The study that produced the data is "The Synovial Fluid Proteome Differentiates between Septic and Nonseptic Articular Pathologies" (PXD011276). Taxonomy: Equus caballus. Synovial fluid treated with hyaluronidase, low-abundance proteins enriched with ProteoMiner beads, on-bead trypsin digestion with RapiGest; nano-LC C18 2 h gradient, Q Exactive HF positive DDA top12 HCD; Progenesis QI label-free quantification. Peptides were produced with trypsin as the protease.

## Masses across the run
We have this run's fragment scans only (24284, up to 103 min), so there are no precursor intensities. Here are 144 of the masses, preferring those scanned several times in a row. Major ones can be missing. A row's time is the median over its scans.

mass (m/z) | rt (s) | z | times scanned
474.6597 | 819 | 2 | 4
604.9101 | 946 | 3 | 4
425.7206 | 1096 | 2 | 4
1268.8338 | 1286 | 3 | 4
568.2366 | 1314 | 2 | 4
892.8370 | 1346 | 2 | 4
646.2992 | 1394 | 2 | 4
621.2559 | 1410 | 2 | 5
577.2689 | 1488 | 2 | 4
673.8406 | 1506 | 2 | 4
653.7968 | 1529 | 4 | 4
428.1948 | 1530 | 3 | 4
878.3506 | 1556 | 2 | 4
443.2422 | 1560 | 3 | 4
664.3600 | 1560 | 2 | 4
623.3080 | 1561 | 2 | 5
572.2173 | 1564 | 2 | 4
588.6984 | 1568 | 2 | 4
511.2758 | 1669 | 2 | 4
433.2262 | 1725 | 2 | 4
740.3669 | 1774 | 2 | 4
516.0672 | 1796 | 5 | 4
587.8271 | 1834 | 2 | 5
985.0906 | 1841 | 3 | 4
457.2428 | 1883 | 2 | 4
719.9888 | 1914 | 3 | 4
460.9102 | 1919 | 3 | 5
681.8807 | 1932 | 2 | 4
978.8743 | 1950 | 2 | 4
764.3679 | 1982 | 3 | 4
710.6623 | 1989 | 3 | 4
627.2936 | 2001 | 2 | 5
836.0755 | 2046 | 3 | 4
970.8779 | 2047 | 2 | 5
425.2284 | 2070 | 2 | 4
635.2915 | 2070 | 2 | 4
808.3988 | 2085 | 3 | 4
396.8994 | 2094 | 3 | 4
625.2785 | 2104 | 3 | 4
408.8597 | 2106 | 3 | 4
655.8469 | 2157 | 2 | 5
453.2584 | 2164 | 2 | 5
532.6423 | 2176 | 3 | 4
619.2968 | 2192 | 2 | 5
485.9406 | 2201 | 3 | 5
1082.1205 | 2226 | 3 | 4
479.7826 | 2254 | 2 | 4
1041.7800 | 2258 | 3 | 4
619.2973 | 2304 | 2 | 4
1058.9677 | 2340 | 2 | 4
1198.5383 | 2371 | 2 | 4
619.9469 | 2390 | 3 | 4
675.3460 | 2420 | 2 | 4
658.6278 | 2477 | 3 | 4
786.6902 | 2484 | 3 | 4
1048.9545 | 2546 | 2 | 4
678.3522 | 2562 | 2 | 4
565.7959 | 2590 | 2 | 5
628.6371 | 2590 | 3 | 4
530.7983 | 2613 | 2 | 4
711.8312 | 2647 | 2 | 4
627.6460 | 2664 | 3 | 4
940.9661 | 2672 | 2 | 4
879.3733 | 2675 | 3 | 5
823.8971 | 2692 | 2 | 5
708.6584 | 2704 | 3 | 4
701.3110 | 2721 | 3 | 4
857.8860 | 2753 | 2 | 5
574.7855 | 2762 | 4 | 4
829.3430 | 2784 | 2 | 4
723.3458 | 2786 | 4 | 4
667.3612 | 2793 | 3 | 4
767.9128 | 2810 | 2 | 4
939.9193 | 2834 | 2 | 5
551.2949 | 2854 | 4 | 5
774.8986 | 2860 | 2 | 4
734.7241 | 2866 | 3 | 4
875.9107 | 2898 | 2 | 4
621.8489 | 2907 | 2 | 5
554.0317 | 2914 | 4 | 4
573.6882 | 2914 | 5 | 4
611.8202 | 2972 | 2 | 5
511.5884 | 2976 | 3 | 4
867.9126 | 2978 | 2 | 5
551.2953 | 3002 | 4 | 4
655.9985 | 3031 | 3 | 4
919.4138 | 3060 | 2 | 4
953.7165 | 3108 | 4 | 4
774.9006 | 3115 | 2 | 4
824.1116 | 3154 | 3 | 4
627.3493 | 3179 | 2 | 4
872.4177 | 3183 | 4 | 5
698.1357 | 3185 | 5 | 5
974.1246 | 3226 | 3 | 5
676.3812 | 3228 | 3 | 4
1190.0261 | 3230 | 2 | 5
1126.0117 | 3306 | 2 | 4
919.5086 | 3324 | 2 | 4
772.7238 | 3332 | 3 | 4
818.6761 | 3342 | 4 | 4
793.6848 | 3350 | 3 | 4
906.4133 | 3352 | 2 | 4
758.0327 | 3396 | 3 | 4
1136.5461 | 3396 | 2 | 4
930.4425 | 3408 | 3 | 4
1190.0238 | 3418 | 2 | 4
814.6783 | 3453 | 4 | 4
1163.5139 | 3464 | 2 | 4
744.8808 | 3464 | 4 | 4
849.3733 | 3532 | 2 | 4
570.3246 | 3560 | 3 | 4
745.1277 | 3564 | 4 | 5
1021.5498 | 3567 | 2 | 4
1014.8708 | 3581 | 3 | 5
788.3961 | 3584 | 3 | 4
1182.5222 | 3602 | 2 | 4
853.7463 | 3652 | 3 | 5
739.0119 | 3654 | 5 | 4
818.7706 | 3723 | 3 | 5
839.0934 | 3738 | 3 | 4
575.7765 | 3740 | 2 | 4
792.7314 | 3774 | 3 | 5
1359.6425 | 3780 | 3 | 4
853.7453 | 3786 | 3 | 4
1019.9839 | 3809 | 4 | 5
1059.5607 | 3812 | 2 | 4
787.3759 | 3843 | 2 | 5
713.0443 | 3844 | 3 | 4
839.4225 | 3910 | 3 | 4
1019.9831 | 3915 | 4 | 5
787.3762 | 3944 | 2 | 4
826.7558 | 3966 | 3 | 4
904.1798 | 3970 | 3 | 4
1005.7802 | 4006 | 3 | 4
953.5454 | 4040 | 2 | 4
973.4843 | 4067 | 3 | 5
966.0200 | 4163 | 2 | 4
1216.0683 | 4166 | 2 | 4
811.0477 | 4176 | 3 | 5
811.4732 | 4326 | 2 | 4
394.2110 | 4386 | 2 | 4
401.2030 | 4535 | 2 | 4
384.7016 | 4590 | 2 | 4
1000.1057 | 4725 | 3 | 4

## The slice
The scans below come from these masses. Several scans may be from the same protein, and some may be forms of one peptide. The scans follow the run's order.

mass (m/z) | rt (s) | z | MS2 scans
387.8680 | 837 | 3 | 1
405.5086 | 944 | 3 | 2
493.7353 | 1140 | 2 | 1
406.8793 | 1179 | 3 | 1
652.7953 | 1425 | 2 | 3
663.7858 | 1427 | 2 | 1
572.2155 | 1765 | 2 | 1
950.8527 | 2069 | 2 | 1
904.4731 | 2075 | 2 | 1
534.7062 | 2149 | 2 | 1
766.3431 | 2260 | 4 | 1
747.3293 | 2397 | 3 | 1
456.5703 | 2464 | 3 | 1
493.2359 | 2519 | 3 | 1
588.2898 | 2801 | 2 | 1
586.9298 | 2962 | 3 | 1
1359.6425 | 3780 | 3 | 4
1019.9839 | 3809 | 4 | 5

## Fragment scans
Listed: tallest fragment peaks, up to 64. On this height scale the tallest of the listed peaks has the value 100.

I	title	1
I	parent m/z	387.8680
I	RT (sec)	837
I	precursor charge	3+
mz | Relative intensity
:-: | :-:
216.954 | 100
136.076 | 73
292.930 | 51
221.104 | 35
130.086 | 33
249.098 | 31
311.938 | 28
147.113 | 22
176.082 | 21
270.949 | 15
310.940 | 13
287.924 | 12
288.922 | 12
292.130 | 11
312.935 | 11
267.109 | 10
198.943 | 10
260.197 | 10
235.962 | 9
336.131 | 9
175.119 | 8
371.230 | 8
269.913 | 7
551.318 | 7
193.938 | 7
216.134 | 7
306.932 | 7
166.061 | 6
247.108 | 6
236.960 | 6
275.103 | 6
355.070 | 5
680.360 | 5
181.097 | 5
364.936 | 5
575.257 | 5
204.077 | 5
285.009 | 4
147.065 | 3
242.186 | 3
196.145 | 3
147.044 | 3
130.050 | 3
Annotation: 130.086 is y1-NH3, 136.076 is imm Y, 147.113 is y1, 242.186 is y2-H2O, 249.098 is b2-H2O, 260.197 is y2, 267.109 is b2, 336.131 is b3-H2O, 371.230 is y3-NH3, 551.318 is y4, 680.360 is y5
Sequence: EHSKEYQLK (confident, 99%)

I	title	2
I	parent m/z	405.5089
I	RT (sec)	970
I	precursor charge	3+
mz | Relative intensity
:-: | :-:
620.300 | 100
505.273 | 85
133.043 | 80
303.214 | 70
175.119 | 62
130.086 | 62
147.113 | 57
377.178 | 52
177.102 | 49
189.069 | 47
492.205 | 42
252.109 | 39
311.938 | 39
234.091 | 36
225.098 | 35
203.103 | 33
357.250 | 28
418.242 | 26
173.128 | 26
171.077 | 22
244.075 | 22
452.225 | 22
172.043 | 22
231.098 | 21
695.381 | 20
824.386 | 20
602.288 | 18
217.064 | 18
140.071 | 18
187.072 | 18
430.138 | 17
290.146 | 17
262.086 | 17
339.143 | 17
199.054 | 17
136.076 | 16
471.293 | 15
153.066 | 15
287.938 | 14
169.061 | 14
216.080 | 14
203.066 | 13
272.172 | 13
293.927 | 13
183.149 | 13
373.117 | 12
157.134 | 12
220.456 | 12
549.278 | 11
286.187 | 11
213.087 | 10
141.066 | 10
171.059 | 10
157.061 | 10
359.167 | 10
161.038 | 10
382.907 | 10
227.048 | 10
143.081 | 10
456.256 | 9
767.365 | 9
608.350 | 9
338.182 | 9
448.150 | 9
Annotation: 130.086 is y1-NH3, 133.043 is a1, 147.113 is y1, 169.061 is int(EG-H2O), 187.072 is int(EG), 203.066 is int(N(deam)S), 203.103 is int(TE-CO), 213.087 is int(TE-H2O), 231.098 is int(TE), 234.091 is a2, 244.075 is b2-H2O, 262.086 is b2, 286.187 is y2-NH3, 303.214 is y2, 359.167 is int(SDR), 373.117 is b3-H2O, 418.242 is y3, 430.138 is b4-H2O, 448.150 is b4, 505.273 is y4, 602.288 is y5-H2O, 620.300 is y5, 767.365 is y6, 824.386 is y7
Sequence: C(cam)TEGFN(deam)SDRK (confident, 99%)

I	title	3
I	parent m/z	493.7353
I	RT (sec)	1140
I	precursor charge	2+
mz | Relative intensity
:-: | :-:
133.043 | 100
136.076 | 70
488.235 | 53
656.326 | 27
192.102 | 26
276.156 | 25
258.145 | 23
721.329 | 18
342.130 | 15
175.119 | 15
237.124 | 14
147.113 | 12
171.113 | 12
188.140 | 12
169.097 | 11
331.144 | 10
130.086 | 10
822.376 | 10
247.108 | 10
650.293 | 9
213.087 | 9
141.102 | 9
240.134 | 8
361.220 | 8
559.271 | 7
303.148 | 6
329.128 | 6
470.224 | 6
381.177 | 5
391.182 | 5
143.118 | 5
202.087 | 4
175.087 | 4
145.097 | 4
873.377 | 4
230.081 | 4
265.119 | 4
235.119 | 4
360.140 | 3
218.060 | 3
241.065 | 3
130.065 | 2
Annotation: 130.086 is y1-NH3, 133.043 is imm C(cam), 143.118 is a2, 147.113 is y1, 171.113 is b2, 258.145 is y2-H2O, 276.156 is y2, 303.148 is a3, 329.128 is int(C(cam)PA), 331.144 is b3, 342.130 is int(PDE), 381.177 is int(PAPD), 391.182 is y3, 470.224 is y4-H2O, 488.235 is y4, 559.271 is y5, 656.326 is y6, 873.377 is y8
Sequence: LGC(cam)PAPDEK (confident, 99%)

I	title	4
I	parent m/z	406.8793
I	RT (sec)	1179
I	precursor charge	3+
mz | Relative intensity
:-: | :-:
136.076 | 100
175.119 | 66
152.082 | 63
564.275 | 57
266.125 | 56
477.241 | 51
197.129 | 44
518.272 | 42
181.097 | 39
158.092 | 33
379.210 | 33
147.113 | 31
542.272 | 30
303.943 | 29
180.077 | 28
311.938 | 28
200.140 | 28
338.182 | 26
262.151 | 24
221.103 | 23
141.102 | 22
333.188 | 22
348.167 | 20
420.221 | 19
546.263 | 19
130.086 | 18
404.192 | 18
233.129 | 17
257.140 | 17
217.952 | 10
Annotation: 136.076 is imm Y, 158.092 is y1-NH3, 175.119 is y1, 262.151 is y2, 266.125 is b3, 333.188 is y3, 379.210 is b4, 420.221 is y4, 477.241 is y5, 542.272 is b5, 546.263 is y6-H2O, 564.275 is y6
Sequence: AGHIYISGSASR (confident, 99%)

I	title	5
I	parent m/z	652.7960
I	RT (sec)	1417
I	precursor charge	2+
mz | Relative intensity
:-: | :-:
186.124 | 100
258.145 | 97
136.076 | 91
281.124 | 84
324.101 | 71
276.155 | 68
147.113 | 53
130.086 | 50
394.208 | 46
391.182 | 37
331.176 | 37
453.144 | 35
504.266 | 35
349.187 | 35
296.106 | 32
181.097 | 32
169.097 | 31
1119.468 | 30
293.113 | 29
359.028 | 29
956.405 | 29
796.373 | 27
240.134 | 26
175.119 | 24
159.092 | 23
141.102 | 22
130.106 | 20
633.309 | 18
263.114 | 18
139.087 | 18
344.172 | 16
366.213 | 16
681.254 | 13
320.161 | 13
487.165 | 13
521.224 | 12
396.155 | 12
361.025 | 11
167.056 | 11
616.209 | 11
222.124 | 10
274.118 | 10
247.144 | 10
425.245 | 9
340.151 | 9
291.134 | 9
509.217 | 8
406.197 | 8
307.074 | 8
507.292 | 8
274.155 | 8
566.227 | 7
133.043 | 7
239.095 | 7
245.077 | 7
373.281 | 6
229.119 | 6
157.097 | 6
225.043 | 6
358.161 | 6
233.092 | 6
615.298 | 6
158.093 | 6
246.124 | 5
Annotation: 130.086 is y1-NH3, 133.043 is imm C(cam), 136.076 is imm Y, 147.113 is y1, 169.097 is b2-NH3, 186.124 is b2, 229.119 is int(LD), 245.077 is int(DE), 258.145 is y2-H2O, 276.155 is y2, 293.113 is int(YE), 296.106 is int(YC(cam)-CO), 324.101 is int(YC(cam)), 331.176 is b3-H2O, 340.151 is int(ELD-H2O), 349.187 is b3, 358.161 is int(ELD), 391.182 is y3, 406.197 is int(YEL), 453.144 is int(C(cam)YE), 487.165 is int(YC(cam)Y), 504.266 is y4, 509.217 is b4, 521.224 is int(YELD), 566.227 is int(C(cam)YEL), 615.298 is y5-H2O, 616.209 is int(YC(cam)YE), 633.309 is y5, 796.373 is y6, 956.405 is y7, 1119.468 is y8
Sequence: GKYC(cam)YELDEK (confident, 99%)

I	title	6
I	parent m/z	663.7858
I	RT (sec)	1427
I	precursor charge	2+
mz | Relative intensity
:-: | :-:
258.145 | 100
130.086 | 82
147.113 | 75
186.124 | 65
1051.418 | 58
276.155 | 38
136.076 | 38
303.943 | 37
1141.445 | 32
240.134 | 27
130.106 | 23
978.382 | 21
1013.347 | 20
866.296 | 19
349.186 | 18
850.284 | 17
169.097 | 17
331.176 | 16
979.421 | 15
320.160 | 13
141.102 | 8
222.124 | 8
Annotation: 130.086 is y1-NH3, 136.076 is imm Y, 147.113 is y1, 169.097 is b2-NH3, 186.124 is b2, 258.145 is y2-H2O, 276.155 is y2, 331.176 is b3-H2O, 349.186 is b3, 978.382 is y7, 1051.418 is b8, 1141.445 is y8
Sequence: GKYC(cam)YELDEK + a sodium ion in place of a proton (+21.982 Da) (site open) (possible, 40%); else something else (possible, 60%)

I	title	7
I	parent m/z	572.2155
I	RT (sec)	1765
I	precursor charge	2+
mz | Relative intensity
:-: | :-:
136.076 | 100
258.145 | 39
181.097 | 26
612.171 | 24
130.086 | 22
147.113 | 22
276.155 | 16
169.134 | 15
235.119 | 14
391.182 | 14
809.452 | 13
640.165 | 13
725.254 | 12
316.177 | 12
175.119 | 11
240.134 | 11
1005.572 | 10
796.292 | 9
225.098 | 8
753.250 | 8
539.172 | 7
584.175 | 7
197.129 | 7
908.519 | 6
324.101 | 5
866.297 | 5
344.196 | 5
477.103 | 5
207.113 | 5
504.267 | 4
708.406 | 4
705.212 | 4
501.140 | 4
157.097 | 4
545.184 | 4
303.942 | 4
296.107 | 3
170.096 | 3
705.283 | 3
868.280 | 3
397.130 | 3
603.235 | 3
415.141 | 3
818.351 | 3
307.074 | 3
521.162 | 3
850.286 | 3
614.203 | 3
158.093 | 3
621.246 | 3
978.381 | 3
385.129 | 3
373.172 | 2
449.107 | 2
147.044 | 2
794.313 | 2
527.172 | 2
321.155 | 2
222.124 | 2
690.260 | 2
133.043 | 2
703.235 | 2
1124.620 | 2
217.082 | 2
Relative to scan 5, this peptide measures about 161.16 Da lighter. Recurring here: that scan's y1, y2, y3 and y4.
Annotation: 130.086 is y1-NH3, 133.043 is imm C(cam), 136.076 is imm Y, 147.113 is y1, 258.145 is y2-H2O, 276.155 is y2, 296.107 is a2, 324.101 is b2, 373.172 is y3-H2O, 391.182 is y3, 477.103 is int(C(cam)YE(al)), 504.267 is y4, 545.184 is int(YE(al)LD), 612.171 is a4, 640.165 is b4, 725.254 is a5, 753.250 is b5, 868.280 is b6
Sequence: YC(cam)YELDEK plus an aluminium ion in place of three protons (+23.958 Da), site not determined (probable, 90%)

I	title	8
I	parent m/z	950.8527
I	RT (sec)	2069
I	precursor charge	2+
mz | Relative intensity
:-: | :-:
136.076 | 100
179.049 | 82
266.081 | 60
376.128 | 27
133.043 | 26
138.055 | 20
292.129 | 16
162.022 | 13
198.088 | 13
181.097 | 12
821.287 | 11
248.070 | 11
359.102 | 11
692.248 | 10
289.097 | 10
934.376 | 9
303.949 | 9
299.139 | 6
Annotation: 133.043 is imm C(cam), 136.076 is imm Y, 179.049 is y1, 248.070 is y2-H2O, 266.081 is y2, 289.097 is int(C(cam)Q), 292.129 is int(YQ), 376.128 is y3-H2O, 692.248 is b5, 821.287 is b6, 934.376 is b7
Sequence: KC(cam)QC(cam)DELC(cam)SYYQSC(cam) (probable, 90%)

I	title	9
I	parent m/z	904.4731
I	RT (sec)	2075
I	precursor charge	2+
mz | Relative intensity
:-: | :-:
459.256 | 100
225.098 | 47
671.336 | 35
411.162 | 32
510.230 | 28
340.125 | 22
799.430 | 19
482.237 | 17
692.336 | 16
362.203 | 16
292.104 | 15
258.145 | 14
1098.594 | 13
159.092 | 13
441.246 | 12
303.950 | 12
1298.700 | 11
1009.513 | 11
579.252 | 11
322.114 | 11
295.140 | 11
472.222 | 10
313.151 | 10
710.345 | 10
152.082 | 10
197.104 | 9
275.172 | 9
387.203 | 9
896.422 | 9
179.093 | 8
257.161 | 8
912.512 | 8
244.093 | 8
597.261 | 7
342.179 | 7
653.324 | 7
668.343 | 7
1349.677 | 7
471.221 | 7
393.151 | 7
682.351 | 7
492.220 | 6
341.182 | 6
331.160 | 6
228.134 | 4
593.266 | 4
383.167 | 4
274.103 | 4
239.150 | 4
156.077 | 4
Annotation: 159.092 is imm W, 197.104 is a2, 225.098 is b2, 257.161 is y2-H2O, 258.145 is y2-NH3, 274.103 is int(SDA), 275.172 is y2, 295.140 is int(PSQ-H2O), 313.151 is int(PSQ), 322.114 is b3-H2O, 340.125 is b3, 341.182 is int(KPD), 362.203 is y3, 383.167 is a4, 387.203 is int(SIW), 393.151 is b4-H2O, 411.162 is b4, 441.246 is y4-H2O, 459.256 is y4, 482.237 is a5, 492.220 is b5-H2O, 510.230 is b5, 579.252 is b6-H2O, 597.261 is b6, 653.324 is y6-H2O, 671.336 is y6, 682.351 is a7, 692.336 is b7-H2O, 710.345 is b7, 799.430 is y7, 896.422 is b8, 912.512 is y8, 1009.513 is b9, 1098.594 is y9, 1298.700 is y11, 1349.677 is b12
Sequence: HSDAVSIWLKPDPSQK (confident, 99%)

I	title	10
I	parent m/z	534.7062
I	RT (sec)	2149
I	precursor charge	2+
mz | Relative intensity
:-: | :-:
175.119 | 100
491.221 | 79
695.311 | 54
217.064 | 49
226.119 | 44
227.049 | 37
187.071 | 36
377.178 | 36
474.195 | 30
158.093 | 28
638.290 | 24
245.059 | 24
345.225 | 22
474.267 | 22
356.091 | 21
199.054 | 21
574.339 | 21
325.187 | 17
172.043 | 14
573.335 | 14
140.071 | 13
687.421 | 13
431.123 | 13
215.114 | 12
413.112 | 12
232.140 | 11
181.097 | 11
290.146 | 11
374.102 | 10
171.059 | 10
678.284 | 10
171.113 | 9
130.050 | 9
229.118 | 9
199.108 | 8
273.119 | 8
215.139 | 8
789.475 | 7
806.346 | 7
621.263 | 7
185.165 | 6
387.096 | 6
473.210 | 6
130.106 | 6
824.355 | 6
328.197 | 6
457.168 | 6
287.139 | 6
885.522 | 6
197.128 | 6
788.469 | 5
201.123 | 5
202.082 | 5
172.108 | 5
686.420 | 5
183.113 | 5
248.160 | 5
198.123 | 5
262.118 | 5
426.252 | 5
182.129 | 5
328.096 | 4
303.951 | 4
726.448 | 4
Annotation: 158.093 is y1-NH3, 175.119 is y1, 187.071 is int(EG), 202.082 is int(NS), 217.064 is a2, 227.049 is b2-H2O, 245.059 is b2, 262.118 is int(FN), 273.119 is y2-NH3, 290.146 is y2, 356.091 is b3-H2O, 374.102 is b3, 377.178 is y3, 413.112 is b4-H2O, 431.123 is b4, 473.210 is y4-H2O, 474.195 is y4-NH3, 491.221 is y4, 621.263 is y5-NH3, 638.290 is y5, 678.284 is y6-NH3, 695.311 is y6, 806.346 is y7-H2O, 824.355 is y7
Sequence: C(pyrocam)TEGFNSDR (likely, 75%); else something else (unlikely, 25%)

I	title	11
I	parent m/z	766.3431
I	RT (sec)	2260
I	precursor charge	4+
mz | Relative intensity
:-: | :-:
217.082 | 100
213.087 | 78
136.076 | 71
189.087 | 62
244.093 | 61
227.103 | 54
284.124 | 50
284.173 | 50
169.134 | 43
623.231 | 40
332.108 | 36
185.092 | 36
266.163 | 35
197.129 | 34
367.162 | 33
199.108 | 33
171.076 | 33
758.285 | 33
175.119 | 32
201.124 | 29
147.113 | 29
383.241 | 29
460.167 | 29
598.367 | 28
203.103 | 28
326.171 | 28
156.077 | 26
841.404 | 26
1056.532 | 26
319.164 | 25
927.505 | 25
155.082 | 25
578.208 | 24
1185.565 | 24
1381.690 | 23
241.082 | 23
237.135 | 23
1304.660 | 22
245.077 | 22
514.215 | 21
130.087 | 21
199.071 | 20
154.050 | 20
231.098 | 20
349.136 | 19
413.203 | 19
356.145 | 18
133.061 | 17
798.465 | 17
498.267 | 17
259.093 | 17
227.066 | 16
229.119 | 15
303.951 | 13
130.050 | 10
Annotation: 130.087 is y1-NH3, 136.076 is imm Y, 147.113 is y1, 189.087 is a2, 199.071 is b2-H2O, 217.082 is b2, 266.163 is y2-H2O, 284.124 is int(PDA), 284.173 is y2, 326.171 is int(PVE), 332.108 is b3, 383.241 is y3, 413.203 is int(SPVE), 460.167 is b4, 498.267 is y4, 514.215 is int(PDATE), 623.231 is b5, 841.404 is y7, 1056.532 is y9, 1185.565 is y10, 1381.690 is y12
Sequence: SEDQYPDATEEDLTSPVESKDIDDVHK (probable, 90%)

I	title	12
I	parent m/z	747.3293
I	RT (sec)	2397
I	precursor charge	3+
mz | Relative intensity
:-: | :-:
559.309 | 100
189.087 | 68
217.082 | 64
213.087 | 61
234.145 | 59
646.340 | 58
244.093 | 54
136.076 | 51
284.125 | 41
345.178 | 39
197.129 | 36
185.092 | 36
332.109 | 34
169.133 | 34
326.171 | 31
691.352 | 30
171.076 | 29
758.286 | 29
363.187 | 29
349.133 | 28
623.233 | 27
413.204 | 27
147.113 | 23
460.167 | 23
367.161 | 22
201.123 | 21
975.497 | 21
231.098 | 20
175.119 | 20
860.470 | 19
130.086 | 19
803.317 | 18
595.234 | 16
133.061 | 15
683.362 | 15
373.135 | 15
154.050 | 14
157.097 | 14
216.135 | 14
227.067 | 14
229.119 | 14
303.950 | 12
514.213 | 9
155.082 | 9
Against scan 11, the neutral mass is about 822.38 Da lighter. Recurring here: scan 11's b2, b3, b4, b5 and y1. Moved by the same mass: that scan's y10 to 363.187 (y3 here), y12 to 559.309 (y5 here).
Annotation: 130.086 is y1-NH3, 136.076 is imm Y, 147.113 is y1, 157.097 is int(SP-CO), 169.133 is int(PV-CO), 185.092 is int(SP), 189.087 is a2, 197.129 is int(PV), 201.123 is int(DL-CO), 213.087 is int(PD), 216.135 is y2-H2O, 217.082 is b2, 229.119 is int(DL), 231.098 is int(TE), 234.145 is y2, 244.093 is int(DQ), 284.125 is int(PDA), 326.171 is int(PVE), 332.109 is b3, 345.178 is y3-H2O, 363.187 is y3, 373.135 is int(EDQ), 413.204 is int(SPVE), 460.167 is b4, 514.213 is int(PDATE), 559.309 is y5, 595.234 is a5, 623.233 is b5, 646.340 is y6, 860.470 is y8, 975.497 is y9
Sequence: SEDQYPDATEEDLTSPVESK (confident, 99%)

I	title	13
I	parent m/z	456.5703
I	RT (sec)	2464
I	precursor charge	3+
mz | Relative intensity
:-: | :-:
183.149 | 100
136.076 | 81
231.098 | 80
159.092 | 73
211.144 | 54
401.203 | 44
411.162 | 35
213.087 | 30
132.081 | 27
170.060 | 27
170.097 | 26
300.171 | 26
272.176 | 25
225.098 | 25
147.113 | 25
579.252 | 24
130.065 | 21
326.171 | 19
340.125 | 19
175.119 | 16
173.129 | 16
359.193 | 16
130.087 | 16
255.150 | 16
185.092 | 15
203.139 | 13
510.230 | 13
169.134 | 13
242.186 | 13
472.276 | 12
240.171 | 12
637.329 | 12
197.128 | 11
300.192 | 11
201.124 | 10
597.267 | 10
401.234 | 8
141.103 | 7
Relative to scan 9, this peptide measures about 440.24 Da lighter. The peaks in common include that scan's b2, b3, b4, b5 and b6. Shifted by that mass: that scan's y6 to 231.098 (y2 here), y7 to 359.193 (y3 here), y8 to 472.276 (y4 here).
Annotation: 159.092 is imm W, 213.087 is y2-H2O, 225.098 is b2, 231.098 is y2, 300.192 is int(VSI), 340.125 is b3, 359.193 is y3, 411.162 is b4, 472.276 is y4, 510.230 is b5, 579.252 is b6-H2O, 597.267 is b6
Sequence: HSDAVSIWLKPD (confident, 99%)

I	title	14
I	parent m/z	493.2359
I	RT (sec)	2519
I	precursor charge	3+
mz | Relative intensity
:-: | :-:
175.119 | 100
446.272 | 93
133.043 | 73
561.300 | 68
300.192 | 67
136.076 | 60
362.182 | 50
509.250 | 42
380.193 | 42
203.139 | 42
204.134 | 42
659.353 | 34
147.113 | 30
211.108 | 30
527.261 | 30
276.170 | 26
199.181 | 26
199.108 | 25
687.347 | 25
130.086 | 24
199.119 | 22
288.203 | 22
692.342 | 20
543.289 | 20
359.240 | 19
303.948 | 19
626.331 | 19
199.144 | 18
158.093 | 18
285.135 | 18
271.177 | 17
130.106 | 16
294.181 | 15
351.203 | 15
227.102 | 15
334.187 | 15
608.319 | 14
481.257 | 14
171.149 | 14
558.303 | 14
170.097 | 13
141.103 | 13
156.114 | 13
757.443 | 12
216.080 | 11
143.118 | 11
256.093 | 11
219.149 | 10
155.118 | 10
Annotation: 133.043 is imm C(cam), 158.093 is y1-NH3, 175.119 is y1, 271.177 is y2-NH3, 285.135 is int(HF), 288.203 is y2, 359.240 is y3, 362.182 is b3-H2O, 380.193 is b3, 446.272 is y4, 509.250 is b4-H2O, 527.261 is b4, 543.289 is y5-H2O, 561.300 is y5, 608.319 is b5-H2O, 626.331 is b5, 692.342 is y6
Sequence: ELHFVC(cam)MDSALR (confident, 99%)

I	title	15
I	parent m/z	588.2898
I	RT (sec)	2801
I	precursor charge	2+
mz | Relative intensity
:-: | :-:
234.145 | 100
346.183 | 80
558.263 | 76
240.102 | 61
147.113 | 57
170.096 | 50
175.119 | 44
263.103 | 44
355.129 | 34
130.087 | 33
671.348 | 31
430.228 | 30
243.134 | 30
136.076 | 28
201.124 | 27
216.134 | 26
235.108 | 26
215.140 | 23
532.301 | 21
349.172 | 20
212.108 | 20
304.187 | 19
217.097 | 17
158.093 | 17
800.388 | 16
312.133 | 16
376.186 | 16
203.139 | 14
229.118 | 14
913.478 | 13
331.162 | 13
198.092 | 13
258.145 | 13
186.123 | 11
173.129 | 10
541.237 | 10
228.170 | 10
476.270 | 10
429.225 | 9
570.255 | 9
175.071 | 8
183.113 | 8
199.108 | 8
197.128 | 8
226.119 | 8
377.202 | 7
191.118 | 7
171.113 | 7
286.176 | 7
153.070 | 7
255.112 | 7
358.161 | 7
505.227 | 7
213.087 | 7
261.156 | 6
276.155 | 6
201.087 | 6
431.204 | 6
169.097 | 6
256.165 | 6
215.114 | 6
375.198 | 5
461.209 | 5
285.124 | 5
Annotation: 158.093 is y1-NH3, 175.119 is y1, 235.108 is a2, 263.103 is b2, 346.183 is y3, 358.161 is int(DLE), 376.186 is b3, 461.209 is y4, 505.227 is b4, 541.237 is y5-NH3, 558.263 is y5, 671.348 is y6, 800.388 is y7, 913.478 is y8
Sequence: FDLELPDGNR (confident, 99%)

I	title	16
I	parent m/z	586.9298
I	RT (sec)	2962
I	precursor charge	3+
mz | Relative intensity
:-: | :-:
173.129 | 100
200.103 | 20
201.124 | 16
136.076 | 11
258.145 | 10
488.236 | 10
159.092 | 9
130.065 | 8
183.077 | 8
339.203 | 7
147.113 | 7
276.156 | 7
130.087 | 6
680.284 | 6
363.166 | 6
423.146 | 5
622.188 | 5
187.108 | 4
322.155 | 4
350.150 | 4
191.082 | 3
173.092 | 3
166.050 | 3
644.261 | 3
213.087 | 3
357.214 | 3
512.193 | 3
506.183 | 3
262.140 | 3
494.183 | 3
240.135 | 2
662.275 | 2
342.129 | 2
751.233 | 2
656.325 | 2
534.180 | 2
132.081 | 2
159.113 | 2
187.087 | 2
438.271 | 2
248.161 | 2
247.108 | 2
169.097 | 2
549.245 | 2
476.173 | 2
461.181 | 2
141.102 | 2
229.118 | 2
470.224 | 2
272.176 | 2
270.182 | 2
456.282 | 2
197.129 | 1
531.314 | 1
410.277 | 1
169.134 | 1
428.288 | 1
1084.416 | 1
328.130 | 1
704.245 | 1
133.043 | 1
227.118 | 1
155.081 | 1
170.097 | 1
Annotation: 130.087 is y1-NH3, 133.043 is imm C(cam), 136.076 is imm Y, 141.102 is int(PA-CO), 147.113 is y1, 159.092 is imm W, 169.097 is int(PA), 173.129 is a2, 200.103 is int(AQ), 201.124 is b2, 258.145 is y2-H2O, 276.156 is y2, 322.155 is int(YW-CO), 350.150 is int(YW), 363.166 is int(AQY), 494.183 is y4-H2O, 512.193 is y4, 534.180 is int(PAPD(al)E), 549.245 is int(AQYW), 662.275 is y6-H2O, 680.284 is y6
Sequence: SIAQYWLGC(cam)PAPDEK and an aluminium ion in place of three protons (+23.958 Da), position not fixed by the fragments (possible, 40%); else something else (possible, 60%)

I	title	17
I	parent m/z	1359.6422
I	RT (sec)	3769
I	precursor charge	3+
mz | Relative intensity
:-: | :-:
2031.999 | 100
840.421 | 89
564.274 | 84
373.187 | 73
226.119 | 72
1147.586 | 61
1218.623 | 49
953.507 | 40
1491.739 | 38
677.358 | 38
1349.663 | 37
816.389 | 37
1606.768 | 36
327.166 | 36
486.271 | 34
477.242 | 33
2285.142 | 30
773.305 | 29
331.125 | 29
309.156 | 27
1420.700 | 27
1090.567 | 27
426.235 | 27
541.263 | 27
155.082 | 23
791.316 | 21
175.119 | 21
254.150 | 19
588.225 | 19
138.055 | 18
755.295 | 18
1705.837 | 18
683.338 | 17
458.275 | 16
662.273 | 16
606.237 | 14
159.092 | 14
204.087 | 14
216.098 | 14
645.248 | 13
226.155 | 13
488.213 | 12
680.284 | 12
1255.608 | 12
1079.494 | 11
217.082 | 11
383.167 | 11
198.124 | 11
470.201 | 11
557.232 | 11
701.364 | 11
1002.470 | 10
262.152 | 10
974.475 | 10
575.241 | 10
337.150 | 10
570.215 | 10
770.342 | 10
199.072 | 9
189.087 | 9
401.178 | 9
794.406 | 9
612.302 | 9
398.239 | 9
Relative to scan 4, this peptide measures about 2858.29 Da heavier. Recurring here: that scan's y1, y2, y5 and y6.
Annotation: 155.082 is int(PG), 159.092 is imm W, 175.119 is y1, 189.087 is a2, 198.124 is int(QP-CO), 199.072 is b2-H2O, 216.098 is int(SQ), 217.082 is b2, 226.119 is int(QP), 254.150 is int(PGV), 262.152 is y2, 309.156 is int(PTQ-H2O), 327.166 is int(PTQ), 331.125 is int(SQD), 373.187 is int(PQF), 426.235 is int(VPTQ), 477.242 is y5, 486.271 is int(PQFI), 541.263 is int(PTQVD), 564.274 is y6, 588.225 is b7-H2O, 606.237 is b7, 612.302 is int(PTQVDA), 645.248 is b8-H2O, 677.358 is y7, 701.364 is int(PQFISQ), 773.305 is b9-H2O, 791.316 is b9, 840.421 is y8, 953.507 is y9, 1090.567 is y10, 1147.586 is y11, 1218.623 is y12, 1349.663 is y13, 1420.700 is y14, 1491.739 is y15, 1606.768 is y16, 1705.837 is y17, 2031.999 is y20, 2285.142 is y23
Sequence: DTSSGGTGQPQFISQDWPGVPTQVDAAMAGHIYISGSASR (confident, 99%)

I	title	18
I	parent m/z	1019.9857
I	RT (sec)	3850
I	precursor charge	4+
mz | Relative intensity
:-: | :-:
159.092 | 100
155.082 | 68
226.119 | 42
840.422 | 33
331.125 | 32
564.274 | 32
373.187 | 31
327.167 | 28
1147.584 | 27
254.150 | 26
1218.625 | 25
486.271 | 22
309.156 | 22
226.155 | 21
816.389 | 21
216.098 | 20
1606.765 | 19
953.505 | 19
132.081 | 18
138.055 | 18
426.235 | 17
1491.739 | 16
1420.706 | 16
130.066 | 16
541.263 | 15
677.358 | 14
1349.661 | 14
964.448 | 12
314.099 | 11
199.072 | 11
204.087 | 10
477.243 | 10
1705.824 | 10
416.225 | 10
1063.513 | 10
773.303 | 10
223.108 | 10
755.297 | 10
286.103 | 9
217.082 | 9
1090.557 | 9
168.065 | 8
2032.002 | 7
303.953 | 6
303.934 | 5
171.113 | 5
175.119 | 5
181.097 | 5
Same neutral mass as scan 17, in a different charge state. The peaks in common include scan 17's y11, y12, y13, y14, y15, y16, y17 and y20.
Annotation: 155.082 is int(PG), 159.092 is imm W, 175.119 is y1, 199.072 is b2-H2O, 216.098 is int(SQ), 217.082 is b2, 226.119 is int(QP), 254.150 is int(PGV), 286.103 is b3-H2O, 309.156 is int(PTQ-H2O), 327.167 is int(PTQ), 331.125 is int(SQD), 373.187 is int(PQF), 426.235 is int(VPTQ), 477.243 is y5, 486.271 is int(PQFI), 541.263 is int(PTQVD), 564.274 is y6, 677.358 is y7, 773.303 is b9-H2O, 840.422 is y8, 953.505 is y9, 1090.557 is y10, 1147.584 is y11, 1218.625 is y12, 1349.661 is y13, 1420.706 is y14, 1491.739 is y15, 1606.765 is y16, 1705.824 is y17, 2032.002 is y20
Sequence: DTSSGGTGQPQFISQDWPGVPTQVDAAMAGHIYISGSASR (probable, 90%)

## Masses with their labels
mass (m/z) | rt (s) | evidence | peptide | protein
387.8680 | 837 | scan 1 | EHSKEYQLK | SPP1
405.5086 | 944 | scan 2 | C(cam)TEGFN(deam)SDRK | VTN
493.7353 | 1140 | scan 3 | LGC(cam)PAPDEK | VTN
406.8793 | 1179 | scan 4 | AGHIYISGSASR | VTN
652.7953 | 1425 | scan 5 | GKYC(cam)YELDEK | VTN
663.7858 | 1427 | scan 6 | GKYC(cam)YELDEK, carrying a sodium ion in place of a proton (+21.982 Da) at an undetermined site (only a guess) | VTN, if the peptide is right
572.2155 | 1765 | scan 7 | YC(cam)YELDEK with an aluminium ion in place of three protons (+23.958 Da); the site is not settled | VTN
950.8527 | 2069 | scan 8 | KC(cam)QC(cam)DELC(cam)SYYQSC(cam) | VTN
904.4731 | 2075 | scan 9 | HSDAVSIWLKPDPSQK | SPP1
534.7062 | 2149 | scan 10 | C(pyrocam)TEGFNSDR (uncertain) | VTN, if the peptide is right
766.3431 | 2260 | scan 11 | SEDQYPDATEEDLTSPVESKDIDDVHK | SPP1
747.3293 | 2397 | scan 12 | SEDQYPDATEEDLTSPVESK | SPP1
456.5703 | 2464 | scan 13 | HSDAVSIWLKPD | SPP1
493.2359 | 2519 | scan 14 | ELHFVC(cam)MDSALR | ADAMTS13
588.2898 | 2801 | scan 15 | FDLELPDGNR | ADAMTS13
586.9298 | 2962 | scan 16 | SIAQYWLGC(cam)PAPDEK with an aluminium ion in place of three protons (+23.958 Da); the site is not settled (only a guess) | VTN, if the peptide is right
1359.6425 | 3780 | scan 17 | DTSSGGTGQPQFISQDWPGVPTQVDAAMAGHIYISGSASR | VTN
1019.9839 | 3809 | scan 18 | DTSSGGTGQPQFISQDWPGVPTQVDAAMAGHIYISGSASR | VTN

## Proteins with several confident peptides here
- Scans 1, 9, 11, 12 and 13: 5 peptides of Secreted phosphoprotein 1 (SPP1, F7AYC1). These scans cover residues 36-51, 176-202 and 240-248 of its 313 residues.
- Scans 2, 3, 4, 5, 7, 8, 17 and 18: 7 peptides of Vitronectin (VTN, F6V881). These scans cover residues 28-50, 181-190, 327-366 and 477-485 of its 485 residues. Scans 6, 10 and 16 may belong here too.
- Scans 14 and 15: 2 peptides of ADAM metallopeptidase with thrombospondin type 1 motif 13 (ADAMTS13, A0A9L0SAN3). These scans cover residues 316-325 and 1047-1058 of its 1610 residues.